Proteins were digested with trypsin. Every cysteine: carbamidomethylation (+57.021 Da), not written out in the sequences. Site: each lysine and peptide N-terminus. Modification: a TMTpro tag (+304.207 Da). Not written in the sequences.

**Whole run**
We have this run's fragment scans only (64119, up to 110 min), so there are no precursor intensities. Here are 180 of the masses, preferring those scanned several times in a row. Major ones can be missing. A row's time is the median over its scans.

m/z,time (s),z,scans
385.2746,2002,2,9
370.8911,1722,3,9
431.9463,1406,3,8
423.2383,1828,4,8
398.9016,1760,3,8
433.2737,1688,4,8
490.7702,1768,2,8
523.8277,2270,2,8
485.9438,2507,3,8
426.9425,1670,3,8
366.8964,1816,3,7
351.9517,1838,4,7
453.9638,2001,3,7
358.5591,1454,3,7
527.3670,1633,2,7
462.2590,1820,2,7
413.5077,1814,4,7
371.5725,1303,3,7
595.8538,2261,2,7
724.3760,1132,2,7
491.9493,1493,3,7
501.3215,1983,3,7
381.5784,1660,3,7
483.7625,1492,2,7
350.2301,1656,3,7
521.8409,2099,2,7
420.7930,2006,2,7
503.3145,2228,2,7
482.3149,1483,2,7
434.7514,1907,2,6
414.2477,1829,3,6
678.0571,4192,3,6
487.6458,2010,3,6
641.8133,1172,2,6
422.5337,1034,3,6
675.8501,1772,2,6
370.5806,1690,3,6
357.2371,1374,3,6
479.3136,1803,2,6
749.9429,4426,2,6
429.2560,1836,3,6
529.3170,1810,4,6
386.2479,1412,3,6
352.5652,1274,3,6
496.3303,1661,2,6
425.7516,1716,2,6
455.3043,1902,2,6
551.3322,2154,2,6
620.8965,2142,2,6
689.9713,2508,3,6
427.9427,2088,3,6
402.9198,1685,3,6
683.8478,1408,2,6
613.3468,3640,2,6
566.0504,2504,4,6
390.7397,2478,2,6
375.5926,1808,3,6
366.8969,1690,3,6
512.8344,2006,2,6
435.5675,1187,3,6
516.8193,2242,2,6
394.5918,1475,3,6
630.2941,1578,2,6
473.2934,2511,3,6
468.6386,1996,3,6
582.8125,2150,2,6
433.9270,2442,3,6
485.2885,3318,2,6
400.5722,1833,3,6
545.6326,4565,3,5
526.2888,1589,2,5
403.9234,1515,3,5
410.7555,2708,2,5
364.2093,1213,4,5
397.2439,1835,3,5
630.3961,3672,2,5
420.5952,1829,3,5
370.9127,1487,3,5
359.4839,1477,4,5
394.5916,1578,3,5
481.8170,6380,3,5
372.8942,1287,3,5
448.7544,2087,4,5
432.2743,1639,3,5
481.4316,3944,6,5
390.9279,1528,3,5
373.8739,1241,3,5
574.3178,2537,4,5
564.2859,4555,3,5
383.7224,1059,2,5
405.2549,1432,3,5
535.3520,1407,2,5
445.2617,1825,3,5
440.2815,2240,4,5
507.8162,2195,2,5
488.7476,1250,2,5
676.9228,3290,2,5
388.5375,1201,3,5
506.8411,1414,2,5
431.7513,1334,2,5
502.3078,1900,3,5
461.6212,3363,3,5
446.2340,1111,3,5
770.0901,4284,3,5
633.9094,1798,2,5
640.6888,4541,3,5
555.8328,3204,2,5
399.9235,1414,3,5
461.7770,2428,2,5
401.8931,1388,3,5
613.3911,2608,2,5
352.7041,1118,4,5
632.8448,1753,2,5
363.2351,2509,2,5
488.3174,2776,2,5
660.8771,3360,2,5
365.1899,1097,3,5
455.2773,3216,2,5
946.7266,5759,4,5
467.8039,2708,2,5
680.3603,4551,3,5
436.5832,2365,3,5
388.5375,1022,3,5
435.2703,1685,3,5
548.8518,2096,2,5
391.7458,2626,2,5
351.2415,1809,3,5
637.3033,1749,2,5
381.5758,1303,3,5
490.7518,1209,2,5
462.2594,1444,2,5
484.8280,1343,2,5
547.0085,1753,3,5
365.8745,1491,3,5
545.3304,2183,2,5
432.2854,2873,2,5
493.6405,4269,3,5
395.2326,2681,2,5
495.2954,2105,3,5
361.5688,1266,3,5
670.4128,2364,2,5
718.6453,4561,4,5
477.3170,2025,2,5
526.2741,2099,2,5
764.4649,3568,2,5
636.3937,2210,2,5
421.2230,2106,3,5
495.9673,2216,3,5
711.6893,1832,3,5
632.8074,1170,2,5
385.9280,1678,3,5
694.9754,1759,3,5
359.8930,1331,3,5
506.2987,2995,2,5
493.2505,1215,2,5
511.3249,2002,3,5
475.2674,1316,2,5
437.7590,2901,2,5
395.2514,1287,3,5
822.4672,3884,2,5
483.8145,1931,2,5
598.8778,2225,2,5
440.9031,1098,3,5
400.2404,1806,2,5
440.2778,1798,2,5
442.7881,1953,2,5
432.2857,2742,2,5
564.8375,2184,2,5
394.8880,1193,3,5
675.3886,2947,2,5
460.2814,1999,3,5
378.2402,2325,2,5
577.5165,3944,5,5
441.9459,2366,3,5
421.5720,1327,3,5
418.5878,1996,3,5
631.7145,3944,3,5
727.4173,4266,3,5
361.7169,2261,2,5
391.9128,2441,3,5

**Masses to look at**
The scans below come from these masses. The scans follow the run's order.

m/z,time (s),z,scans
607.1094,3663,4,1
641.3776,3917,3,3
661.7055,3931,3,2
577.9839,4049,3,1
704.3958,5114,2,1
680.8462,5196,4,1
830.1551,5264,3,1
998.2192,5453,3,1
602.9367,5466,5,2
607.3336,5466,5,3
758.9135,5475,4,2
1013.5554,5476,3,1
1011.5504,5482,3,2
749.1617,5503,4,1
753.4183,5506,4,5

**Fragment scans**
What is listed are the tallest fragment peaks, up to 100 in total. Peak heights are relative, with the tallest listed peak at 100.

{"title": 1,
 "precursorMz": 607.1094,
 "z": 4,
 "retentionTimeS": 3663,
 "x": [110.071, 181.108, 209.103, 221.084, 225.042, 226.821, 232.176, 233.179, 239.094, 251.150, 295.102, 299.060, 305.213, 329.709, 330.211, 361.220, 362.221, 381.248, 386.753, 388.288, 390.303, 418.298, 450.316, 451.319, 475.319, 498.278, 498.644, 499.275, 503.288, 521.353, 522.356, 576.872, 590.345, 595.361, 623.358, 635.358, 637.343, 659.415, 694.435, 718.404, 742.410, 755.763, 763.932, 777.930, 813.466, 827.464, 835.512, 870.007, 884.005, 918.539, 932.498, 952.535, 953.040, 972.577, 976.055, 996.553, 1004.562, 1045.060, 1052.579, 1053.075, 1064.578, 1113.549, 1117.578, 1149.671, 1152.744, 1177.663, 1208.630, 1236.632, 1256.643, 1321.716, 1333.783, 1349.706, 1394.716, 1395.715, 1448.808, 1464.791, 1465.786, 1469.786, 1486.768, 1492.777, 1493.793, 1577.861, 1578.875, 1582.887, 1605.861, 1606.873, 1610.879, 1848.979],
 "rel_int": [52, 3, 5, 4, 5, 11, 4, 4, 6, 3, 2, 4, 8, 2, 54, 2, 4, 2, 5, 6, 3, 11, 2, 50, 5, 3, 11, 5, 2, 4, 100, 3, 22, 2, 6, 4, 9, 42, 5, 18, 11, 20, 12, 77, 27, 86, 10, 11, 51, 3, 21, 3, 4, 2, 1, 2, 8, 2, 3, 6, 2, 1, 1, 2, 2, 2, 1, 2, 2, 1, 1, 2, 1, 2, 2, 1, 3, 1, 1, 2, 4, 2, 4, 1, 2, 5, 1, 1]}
Shortlist: {"LGDQVDGQRPLAVIHAK": "near certain, 99%"}
Labelled peaks:
451.319: y1
522.356: y2
659.415: y3
330.211: y3++
386.753: y4++
1152.744: y8
576.872: y8++
498.644: y11+++
918.539: y14++
976.055: y15++
1004.562: y16++
418.298: b1
475.319: b2
590.345: b3
718.404: b4
932.498: b6
1117.578: b8
637.343: b9++
742.410: b11++
777.930: b12++
827.464: b13++
884.005: b14++
952.535: b15++
635.358: b15+++
1256.643: b9-NH3
390.303: a1
181.108: int HA-CO
209.103: int HA
251.150: int IH
381.248: int PLAV
110.071: imm H
305.213: tag ion
953.040: b15++ 13C

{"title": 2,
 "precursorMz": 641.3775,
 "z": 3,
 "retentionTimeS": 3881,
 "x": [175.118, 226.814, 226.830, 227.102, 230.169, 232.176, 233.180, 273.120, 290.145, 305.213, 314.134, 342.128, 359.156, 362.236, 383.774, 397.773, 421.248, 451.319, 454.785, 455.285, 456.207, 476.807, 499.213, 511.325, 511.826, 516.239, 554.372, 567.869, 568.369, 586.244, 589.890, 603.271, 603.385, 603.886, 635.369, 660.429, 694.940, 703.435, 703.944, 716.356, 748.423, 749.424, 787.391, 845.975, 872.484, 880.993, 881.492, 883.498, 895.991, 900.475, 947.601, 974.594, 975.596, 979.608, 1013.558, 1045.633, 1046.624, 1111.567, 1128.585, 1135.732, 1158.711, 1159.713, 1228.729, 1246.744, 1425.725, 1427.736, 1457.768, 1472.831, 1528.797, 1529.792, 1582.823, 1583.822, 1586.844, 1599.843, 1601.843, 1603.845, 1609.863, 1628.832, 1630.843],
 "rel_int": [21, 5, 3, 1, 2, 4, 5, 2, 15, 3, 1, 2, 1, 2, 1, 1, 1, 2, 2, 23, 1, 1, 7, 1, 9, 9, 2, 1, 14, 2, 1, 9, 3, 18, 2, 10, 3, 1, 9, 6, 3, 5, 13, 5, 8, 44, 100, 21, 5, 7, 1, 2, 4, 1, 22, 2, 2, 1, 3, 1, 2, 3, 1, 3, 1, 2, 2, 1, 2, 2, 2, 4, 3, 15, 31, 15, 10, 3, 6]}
Shortlist: {"GKDLLALSPEDR": "near certain, 99%"}
Labelled peaks:
175.118: y1
290.145: y2
516.239: y4
603.271: y5
716.356: y6
787.391: y7
900.475: y8
1013.558: y9
1128.585: y10
362.236: b1
397.773: b2++
455.285: b3++
511.826: b4++
1135.732: b5
568.369: b5++
603.886: b6++
660.429: b7++
703.944: b8++
273.120: y2-NH3
499.213: y4-NH3
586.244: y5-NH3
1111.567: y10-NH3
694.940: b8-H2O++
635.369: precursor-H2O+++
314.134: int SPE
342.128: int PED
305.213: tag ion

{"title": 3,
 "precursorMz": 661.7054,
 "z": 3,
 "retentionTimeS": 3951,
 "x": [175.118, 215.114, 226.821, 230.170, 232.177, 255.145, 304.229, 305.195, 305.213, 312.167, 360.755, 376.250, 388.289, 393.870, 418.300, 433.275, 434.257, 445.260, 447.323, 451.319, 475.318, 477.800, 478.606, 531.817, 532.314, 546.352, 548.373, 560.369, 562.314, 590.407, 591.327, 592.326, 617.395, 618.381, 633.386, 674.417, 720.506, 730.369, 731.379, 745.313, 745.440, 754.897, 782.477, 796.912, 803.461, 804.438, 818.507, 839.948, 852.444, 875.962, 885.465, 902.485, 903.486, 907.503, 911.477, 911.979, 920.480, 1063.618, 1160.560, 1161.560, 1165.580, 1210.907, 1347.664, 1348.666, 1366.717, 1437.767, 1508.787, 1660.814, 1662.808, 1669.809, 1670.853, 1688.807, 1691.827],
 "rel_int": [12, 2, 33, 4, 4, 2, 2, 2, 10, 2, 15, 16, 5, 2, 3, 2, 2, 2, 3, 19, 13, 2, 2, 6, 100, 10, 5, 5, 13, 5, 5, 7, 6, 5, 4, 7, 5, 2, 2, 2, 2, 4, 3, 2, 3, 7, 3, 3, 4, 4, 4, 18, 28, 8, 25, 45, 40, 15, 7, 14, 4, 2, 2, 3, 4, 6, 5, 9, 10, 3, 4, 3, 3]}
Shortlist: {"AVAAGMN[+0.9840]PMDLKR": "near certain, 99%"}
Labelled peaks:
175.118: y1
720.506: y3
360.755: y3++
1063.618: y6
532.314: y6++
1366.717: y9
1437.767: y10
1508.787: y11
754.897: y11++
804.438: y12++
376.250: b1
475.318: b2
546.352: b3
617.395: b4
674.417: b5
920.480: b7
818.507: y4-NH3
902.485: b7-H2O
447.323: a2
305.213: tag ion

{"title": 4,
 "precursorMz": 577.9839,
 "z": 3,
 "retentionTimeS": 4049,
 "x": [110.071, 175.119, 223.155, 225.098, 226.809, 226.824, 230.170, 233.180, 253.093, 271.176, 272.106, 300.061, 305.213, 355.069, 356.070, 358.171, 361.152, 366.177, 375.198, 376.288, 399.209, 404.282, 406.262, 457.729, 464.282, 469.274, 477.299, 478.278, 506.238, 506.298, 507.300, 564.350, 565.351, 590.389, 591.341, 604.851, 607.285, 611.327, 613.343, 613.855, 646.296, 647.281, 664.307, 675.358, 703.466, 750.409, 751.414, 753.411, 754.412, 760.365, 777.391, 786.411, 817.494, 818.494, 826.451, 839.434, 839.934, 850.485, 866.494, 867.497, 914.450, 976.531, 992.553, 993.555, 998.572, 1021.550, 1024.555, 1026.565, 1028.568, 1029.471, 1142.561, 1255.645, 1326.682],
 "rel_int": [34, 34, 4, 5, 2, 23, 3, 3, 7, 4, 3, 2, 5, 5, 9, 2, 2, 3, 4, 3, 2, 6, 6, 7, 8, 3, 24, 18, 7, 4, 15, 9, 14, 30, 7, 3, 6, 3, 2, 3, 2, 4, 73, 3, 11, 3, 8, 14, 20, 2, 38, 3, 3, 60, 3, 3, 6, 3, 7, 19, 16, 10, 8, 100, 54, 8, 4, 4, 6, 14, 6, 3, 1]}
Shortlist: {"TALIDHLGTMAER": "likely, 75%"}
Labelled peaks:
175.119: y1
375.198: y3
506.238: y4
607.285: y5
664.307: y6
777.391: y7
914.450: y8
457.729: y8++
1029.471: y9
1142.561: y10
1255.645: y11
1326.682: y12
406.262: b1
477.299: b2
703.466: b4
818.494: b5
478.278: b6++
613.855: b9++
358.171: y3-NH3
646.296: y6-H2O
647.281: y6-NH3
760.365: y7-NH3
469.274: b6-H2O++
604.851: b9-H2O++
225.098: int DH-CO
253.093: int DH
361.152: int GTMA
366.177: int IDH
110.071: imm H
305.213: tag ion

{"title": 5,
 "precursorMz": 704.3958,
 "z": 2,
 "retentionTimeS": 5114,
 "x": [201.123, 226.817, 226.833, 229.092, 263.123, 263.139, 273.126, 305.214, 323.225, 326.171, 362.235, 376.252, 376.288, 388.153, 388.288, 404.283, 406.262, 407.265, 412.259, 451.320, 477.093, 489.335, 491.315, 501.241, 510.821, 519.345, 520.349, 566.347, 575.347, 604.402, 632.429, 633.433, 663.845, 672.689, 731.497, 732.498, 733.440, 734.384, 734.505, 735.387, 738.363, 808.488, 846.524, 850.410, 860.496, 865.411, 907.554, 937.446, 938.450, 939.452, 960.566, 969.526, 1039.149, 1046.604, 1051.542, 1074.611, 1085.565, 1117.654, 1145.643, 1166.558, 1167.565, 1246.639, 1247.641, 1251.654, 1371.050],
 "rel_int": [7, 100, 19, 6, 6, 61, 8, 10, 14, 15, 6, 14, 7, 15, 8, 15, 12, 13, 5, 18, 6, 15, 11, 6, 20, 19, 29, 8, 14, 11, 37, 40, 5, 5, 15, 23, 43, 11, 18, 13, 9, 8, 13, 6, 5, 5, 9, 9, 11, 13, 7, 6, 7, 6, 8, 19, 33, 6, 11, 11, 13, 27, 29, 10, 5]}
Shortlist: {"VSLELGGNAPF": "near certain, 99%"}
Labelled peaks:
263.139: y2
404.283: b1
491.315: b2
604.402: b3
733.440: b4
846.524: b5
960.566: b7
1074.611: b8
1145.643: b9
376.288: a1
1117.654: a9
229.092: int GGN
305.214: tag ion

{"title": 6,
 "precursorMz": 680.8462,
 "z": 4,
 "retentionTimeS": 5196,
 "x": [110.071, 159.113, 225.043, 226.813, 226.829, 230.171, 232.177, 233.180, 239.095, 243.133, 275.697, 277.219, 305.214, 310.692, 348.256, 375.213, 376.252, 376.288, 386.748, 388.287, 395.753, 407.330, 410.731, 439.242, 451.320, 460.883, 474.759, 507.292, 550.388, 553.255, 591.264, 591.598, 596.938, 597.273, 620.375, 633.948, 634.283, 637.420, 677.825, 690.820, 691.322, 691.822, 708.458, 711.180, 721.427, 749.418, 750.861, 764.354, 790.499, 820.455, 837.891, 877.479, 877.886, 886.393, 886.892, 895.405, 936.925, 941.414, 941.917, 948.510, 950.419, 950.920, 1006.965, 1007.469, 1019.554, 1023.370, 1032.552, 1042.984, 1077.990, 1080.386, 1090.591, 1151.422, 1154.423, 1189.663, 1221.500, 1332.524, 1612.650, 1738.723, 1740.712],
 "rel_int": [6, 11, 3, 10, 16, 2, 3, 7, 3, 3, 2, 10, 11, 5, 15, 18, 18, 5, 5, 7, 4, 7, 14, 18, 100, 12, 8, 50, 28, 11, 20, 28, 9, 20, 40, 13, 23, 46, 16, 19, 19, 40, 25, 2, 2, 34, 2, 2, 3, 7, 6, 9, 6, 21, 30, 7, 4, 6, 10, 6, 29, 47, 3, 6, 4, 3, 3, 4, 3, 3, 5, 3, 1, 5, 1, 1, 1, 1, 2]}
Shortlist: {"AYID[-18.0106]AGADCIFTEALENEK": "toss-up, 40%"}
Labelled peaks:
451.320: y1
376.252: b1
749.418: b4
820.455: b5
877.479: b6
948.510: b7
348.256: a1
721.427: a4
305.214: tag ion

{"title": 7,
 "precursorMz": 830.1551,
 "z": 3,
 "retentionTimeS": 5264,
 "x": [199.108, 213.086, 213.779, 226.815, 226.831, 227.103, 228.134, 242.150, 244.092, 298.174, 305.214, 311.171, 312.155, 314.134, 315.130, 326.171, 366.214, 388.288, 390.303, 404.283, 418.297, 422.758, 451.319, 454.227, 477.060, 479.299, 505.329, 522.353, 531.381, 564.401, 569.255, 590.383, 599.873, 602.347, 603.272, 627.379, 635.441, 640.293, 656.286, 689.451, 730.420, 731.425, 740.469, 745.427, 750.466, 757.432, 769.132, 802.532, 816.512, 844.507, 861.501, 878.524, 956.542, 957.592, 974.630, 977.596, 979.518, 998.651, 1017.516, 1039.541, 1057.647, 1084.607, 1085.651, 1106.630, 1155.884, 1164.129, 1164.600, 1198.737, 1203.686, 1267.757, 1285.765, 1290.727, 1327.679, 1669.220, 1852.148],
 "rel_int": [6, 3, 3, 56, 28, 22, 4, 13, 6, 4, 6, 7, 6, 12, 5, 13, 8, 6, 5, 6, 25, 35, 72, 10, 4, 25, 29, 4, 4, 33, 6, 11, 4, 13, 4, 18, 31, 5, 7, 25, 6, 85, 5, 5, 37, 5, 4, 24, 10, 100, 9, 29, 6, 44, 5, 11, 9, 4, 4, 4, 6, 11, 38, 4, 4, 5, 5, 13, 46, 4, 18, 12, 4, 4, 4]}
Shortlist: {"ISPELLQISPEVQDALK": "near certain, 99%"}
Labelled peaks:
451.319: y1
564.401: y2
635.441: y3
750.466: y4
878.524: y5
977.596: y6
1106.630: y7
1203.686: y8
602.347: y8++
1290.727: y9
418.297: b1
505.329: b2
731.425: b4
844.507: b5
957.592: b6
1085.651: b7
1198.737: b8
1285.765: b9
861.501: y5-NH3
757.432: y11-H2O++
1267.757: b9-H2O
390.303: a1
816.512: a5
199.108: int PE-CO
227.103: int PE
228.134: int VQ
242.150: int LQ
244.092: int QD
298.174: int ISP
314.134: int SPE
315.130: int QDA
326.171: int PEV
454.227: int PEVQ
569.255: int PEVQD
640.293: int PEVQDA
305.214: tag ion

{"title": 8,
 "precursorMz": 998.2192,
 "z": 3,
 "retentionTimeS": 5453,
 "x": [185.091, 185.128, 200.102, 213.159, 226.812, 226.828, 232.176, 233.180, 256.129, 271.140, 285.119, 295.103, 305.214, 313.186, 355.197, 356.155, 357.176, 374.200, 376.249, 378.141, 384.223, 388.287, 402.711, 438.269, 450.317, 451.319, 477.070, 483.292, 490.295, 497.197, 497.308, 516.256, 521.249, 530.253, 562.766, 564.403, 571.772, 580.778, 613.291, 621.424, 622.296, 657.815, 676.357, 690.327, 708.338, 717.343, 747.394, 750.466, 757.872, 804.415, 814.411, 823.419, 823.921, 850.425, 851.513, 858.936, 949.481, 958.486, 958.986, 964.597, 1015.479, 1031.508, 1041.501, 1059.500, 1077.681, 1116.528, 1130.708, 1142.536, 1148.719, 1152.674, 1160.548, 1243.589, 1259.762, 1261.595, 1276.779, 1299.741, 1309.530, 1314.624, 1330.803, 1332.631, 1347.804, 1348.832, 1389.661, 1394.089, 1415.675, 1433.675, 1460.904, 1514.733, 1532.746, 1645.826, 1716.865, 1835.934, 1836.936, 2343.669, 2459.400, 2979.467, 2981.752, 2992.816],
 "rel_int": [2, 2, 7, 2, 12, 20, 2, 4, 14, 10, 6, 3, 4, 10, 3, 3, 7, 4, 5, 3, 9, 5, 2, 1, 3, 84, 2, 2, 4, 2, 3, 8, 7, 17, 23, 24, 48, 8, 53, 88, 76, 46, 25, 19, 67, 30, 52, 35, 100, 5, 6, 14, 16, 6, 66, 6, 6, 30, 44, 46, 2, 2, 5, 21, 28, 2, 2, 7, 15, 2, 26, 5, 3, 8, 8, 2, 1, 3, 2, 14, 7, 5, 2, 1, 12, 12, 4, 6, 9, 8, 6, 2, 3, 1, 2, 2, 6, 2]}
Shortlist: {"ANDAAGD[-18.0106]GTTTATVLAQAIITEGLK": "toss-up, 45%", "ANDAAGDGT[-18.0106]TTATVLAQAIITEGLK": "toss-up, 40%"}
The site of the modification is ambiguous.
Labelled peaks (first sequence):
451.319: y1
564.403: y2
621.424: y3
750.466: y4
851.513: y5
964.597: y6
1077.681: y7
1148.719: y8
1276.779: y9
1347.804: y10
1460.904: y11
376.249: b1
490.295: b2
676.357: b4
747.394: b5
804.415: b6
1059.500: b9
1160.548: b10
1261.595: b11
1332.631: b12
1433.675: b13
1532.746: b14
1645.826: b15
1716.865: b16
1130.708: y8-H2O
1142.536: b10-H2O
1243.589: b11-H2O
1314.624: b12-H2O
1415.675: b13-H2O
1514.733: b14-H2O
1031.508: a9
185.128: int LA
200.102: int AQ
213.159: int VL
271.140: int AQA
313.186: int LAQ
384.223: int LAQA
305.214: tag ion

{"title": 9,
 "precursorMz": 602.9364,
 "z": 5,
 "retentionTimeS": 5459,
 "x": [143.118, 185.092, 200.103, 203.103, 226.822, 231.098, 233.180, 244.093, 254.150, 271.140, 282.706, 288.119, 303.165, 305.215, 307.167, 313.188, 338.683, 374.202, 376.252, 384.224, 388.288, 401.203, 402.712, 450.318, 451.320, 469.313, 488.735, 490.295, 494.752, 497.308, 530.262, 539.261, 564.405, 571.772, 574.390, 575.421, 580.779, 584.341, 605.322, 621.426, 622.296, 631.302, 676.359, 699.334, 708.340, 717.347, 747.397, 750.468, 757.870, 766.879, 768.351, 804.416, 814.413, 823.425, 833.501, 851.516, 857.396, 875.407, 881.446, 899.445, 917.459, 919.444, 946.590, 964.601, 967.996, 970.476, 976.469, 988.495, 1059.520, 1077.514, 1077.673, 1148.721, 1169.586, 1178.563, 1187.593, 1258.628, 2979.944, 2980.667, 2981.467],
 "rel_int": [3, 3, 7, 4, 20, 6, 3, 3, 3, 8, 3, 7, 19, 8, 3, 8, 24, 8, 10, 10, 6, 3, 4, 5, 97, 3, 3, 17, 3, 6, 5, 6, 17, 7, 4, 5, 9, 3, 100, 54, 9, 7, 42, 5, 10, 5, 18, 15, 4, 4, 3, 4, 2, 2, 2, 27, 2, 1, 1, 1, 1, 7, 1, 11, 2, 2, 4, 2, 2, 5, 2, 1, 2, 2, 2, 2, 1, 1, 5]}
Shortlist: {"ANDAAGDGTTTATVLAQAIITEGLK": "near certain, 99%"}
Labelled peaks:
451.320: y1
564.405: y2
282.706: y2++
621.426: y3
750.468: y4
851.516: y5
964.601: y6
1148.721: y8
376.252: b1
490.295: b2
605.322: b3
676.359: b4
747.397: b5
804.416: b6
919.444: b7
976.469: b8
1077.514: b9
1178.563: b10
833.501: y5-H2O
946.590: y6-H2O
185.092: int TT-H2O
200.103: int AQ
203.103: int TT
231.098: int TE
244.093: int AGD
271.140: int AQA
288.119: int TEG
313.188: int LAQ
384.224: int LAQA
401.203: int ITEG
305.215: tag ion

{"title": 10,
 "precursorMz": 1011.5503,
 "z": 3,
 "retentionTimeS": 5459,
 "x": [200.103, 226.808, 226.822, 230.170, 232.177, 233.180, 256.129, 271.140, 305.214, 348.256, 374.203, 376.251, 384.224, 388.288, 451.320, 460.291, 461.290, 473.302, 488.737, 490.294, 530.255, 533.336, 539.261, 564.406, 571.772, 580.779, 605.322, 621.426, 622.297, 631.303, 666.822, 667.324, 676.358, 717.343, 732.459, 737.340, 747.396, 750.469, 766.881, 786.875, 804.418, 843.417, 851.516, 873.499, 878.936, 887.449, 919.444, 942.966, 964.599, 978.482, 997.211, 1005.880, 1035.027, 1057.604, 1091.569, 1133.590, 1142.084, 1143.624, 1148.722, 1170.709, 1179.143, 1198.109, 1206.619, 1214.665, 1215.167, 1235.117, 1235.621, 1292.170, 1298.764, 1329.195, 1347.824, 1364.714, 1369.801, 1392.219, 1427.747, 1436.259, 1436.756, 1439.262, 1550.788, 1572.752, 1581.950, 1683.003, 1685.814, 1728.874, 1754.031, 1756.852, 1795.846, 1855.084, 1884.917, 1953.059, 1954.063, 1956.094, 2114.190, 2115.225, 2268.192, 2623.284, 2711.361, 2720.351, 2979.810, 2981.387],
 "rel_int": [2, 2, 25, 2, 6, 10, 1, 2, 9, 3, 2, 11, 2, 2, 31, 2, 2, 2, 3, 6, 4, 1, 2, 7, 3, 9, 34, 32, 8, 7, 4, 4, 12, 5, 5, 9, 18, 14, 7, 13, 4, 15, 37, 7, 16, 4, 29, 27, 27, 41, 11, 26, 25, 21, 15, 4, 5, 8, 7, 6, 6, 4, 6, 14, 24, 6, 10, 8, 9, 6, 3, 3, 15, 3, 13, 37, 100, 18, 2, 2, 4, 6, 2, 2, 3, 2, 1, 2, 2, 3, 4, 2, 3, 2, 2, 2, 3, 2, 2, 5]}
Shortlist: no peptide assigned

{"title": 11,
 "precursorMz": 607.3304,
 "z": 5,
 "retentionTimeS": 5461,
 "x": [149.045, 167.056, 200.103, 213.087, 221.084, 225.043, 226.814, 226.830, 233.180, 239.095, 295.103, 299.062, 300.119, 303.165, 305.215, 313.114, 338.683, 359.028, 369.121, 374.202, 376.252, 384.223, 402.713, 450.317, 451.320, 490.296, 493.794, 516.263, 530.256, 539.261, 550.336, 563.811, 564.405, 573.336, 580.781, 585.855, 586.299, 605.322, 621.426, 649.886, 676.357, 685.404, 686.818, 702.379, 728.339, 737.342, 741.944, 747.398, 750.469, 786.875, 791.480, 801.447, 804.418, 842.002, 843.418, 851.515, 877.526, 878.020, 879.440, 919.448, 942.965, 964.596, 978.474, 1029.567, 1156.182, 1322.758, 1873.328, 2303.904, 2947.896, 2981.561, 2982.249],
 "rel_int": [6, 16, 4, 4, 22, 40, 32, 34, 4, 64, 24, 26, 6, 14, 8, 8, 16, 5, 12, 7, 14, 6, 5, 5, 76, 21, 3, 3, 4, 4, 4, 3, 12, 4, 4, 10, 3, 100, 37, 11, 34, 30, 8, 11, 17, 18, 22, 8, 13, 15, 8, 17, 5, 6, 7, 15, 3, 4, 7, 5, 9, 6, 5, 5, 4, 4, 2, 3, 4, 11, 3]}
Shortlist: no reliable match

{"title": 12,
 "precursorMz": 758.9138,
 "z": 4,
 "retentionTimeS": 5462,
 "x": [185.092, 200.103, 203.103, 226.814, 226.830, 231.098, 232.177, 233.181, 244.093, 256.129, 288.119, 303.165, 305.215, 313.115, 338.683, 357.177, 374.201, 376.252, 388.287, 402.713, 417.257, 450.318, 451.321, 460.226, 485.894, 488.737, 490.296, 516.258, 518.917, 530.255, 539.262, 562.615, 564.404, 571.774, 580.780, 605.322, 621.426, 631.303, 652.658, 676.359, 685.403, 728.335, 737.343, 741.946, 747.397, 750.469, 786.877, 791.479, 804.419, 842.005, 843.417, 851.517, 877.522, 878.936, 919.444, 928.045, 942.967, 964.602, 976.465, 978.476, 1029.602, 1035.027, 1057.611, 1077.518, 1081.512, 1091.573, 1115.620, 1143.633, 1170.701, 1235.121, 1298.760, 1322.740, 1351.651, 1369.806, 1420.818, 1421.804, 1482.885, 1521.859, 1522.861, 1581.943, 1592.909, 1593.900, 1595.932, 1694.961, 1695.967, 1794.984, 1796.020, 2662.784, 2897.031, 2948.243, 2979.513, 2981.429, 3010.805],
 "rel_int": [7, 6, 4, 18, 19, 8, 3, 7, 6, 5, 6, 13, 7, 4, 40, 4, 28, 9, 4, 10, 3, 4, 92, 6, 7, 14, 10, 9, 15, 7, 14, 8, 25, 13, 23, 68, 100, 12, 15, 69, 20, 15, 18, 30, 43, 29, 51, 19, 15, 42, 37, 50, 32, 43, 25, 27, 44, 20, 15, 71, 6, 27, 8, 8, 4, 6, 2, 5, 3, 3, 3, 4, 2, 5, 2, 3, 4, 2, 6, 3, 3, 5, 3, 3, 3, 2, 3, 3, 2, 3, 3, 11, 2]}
Shortlist: none found

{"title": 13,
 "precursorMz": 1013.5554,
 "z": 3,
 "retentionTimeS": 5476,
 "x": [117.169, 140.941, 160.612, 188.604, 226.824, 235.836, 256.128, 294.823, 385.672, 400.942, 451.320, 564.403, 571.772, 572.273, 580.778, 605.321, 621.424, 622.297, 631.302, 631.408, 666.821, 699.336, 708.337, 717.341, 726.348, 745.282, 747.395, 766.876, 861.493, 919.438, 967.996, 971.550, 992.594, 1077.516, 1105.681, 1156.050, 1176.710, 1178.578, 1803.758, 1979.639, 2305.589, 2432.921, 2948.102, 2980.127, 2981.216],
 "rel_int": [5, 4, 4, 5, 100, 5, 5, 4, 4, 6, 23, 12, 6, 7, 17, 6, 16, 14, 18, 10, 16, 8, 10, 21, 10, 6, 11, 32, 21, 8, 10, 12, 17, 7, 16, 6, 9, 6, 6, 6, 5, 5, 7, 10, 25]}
Shortlist: {"ANDAAGDGTTTATVLAQAIIT[+27.9949]EGLK": "toss-up, 40%"}
Labelled peaks:
451.320: y1
564.403: y2
621.424: y3
992.594: y6
1105.681: y7
1176.710: y8
605.321: b3
747.395: b5
919.438: b7
1077.516: b9
861.493: y5-H2O

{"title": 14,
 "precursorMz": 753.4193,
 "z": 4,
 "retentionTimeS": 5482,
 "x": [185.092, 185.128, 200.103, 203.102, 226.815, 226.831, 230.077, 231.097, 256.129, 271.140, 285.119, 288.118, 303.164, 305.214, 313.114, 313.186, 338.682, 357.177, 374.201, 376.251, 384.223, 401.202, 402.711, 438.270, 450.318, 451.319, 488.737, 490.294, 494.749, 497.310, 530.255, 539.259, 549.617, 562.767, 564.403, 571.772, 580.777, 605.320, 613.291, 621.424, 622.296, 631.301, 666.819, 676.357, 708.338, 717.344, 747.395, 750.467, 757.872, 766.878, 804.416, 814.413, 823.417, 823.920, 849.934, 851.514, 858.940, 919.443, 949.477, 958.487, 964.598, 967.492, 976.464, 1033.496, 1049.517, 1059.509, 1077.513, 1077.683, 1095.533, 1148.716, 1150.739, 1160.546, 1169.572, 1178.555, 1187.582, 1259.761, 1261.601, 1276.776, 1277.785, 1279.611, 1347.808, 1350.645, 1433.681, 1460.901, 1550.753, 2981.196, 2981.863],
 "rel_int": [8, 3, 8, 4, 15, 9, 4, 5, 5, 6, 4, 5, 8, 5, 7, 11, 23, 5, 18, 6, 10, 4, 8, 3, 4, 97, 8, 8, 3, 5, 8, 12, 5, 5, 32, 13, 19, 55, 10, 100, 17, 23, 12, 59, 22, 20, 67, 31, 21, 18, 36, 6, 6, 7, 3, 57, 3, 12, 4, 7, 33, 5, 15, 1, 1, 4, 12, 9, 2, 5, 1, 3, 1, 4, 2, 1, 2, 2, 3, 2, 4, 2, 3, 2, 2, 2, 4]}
The same neutral mass as scan 9, in a different charge state and at about the same time. Recurring here: scan 9's b10, y1, y2, y3, y4, y5, y6 and y8.
Shortlist: {"ANDAAGDGTTTATVLAQAIITEGLK": "near certain, 99%"}
Labelled peaks:
451.319: y1
564.403: y2
621.424: y3
750.467: y4
851.514: y5
964.598: y6
1077.683: y7
1148.716: y8
1276.776: y9
1347.808: y10
1460.901: y11
376.251: b1
490.294: b2
605.320: b3
676.357: b4
747.395: b5
804.416: b6
919.443: b7
976.464: b8
1077.513: b9
1178.555: b10
1279.611: b11
1350.645: b12
1550.753: b14
1259.761: y9-NH3
1059.509: b9-H2O
1160.546: b10-H2O
1261.601: b11-H2O
1433.681: b13-H2O
1049.517: a9
185.092: int TT-H2O
185.128: int LA
200.103: int AQ
203.102: int TT
230.077: int ND
231.097: int TE
271.140: int AQA
288.118: int TEG
313.186: int LAQ
384.223: int LAQA
401.202: int ITEG
305.214: tag ion
1277.785: y9 13C

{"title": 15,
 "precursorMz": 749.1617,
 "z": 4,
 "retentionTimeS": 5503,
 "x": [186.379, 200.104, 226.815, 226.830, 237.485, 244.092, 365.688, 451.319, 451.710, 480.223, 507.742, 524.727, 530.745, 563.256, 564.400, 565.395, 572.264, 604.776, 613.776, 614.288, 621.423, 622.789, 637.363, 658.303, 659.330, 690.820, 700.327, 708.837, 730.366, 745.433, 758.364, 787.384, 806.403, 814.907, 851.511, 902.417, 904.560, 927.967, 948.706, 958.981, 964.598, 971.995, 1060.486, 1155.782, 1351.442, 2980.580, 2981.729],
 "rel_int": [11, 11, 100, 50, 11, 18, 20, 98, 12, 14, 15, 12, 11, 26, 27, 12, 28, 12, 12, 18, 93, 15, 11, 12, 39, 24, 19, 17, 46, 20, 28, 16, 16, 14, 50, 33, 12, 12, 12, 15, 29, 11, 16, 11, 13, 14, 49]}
Shortlist: {"AN[-17.0265]DAAGDGTTTATVLAQAIITEGLK": "long shot, 35%"}
Labelled peaks:
451.319: y1
564.400: y2
621.423: y3
851.511: y5
964.598: y6
659.330: b4
730.366: b5
787.384: b6
902.417: b7
1060.486: b9
200.104: int AAG
244.092: int AGD

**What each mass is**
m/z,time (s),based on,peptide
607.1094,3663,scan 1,LGDQVDGQRPLAVIHAK
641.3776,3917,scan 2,GKDLLALSPEDR
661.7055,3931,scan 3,AVAAGMN[+0.9840]PMDLKR
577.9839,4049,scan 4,TALIDHLGTMAER (uncertain)
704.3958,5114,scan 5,VSLELGGNAPF
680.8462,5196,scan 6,AYID[-18.0106]AGADCIFTEALENEK (only a guess)
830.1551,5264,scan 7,ISPELLQISPEVQDALK
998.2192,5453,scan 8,ANDAAGD[-18.0106]GTTTATVLAQAIITEGLK (site uncertain)
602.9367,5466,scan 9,ANDAAGDGTTTATVLAQAIITEGLK
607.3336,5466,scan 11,unknown
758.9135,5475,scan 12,unknown
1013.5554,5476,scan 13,ANDAAGDGTTTATVLAQAIIT[+27.9949]EGLK (only a guess)
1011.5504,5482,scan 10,unknown
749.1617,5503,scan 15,AN[-17.0265]DAAGDGTTTATVLAQAIITEGLK (only a guess)
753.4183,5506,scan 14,ANDAAGDGTTTATVLAQAIITEGLK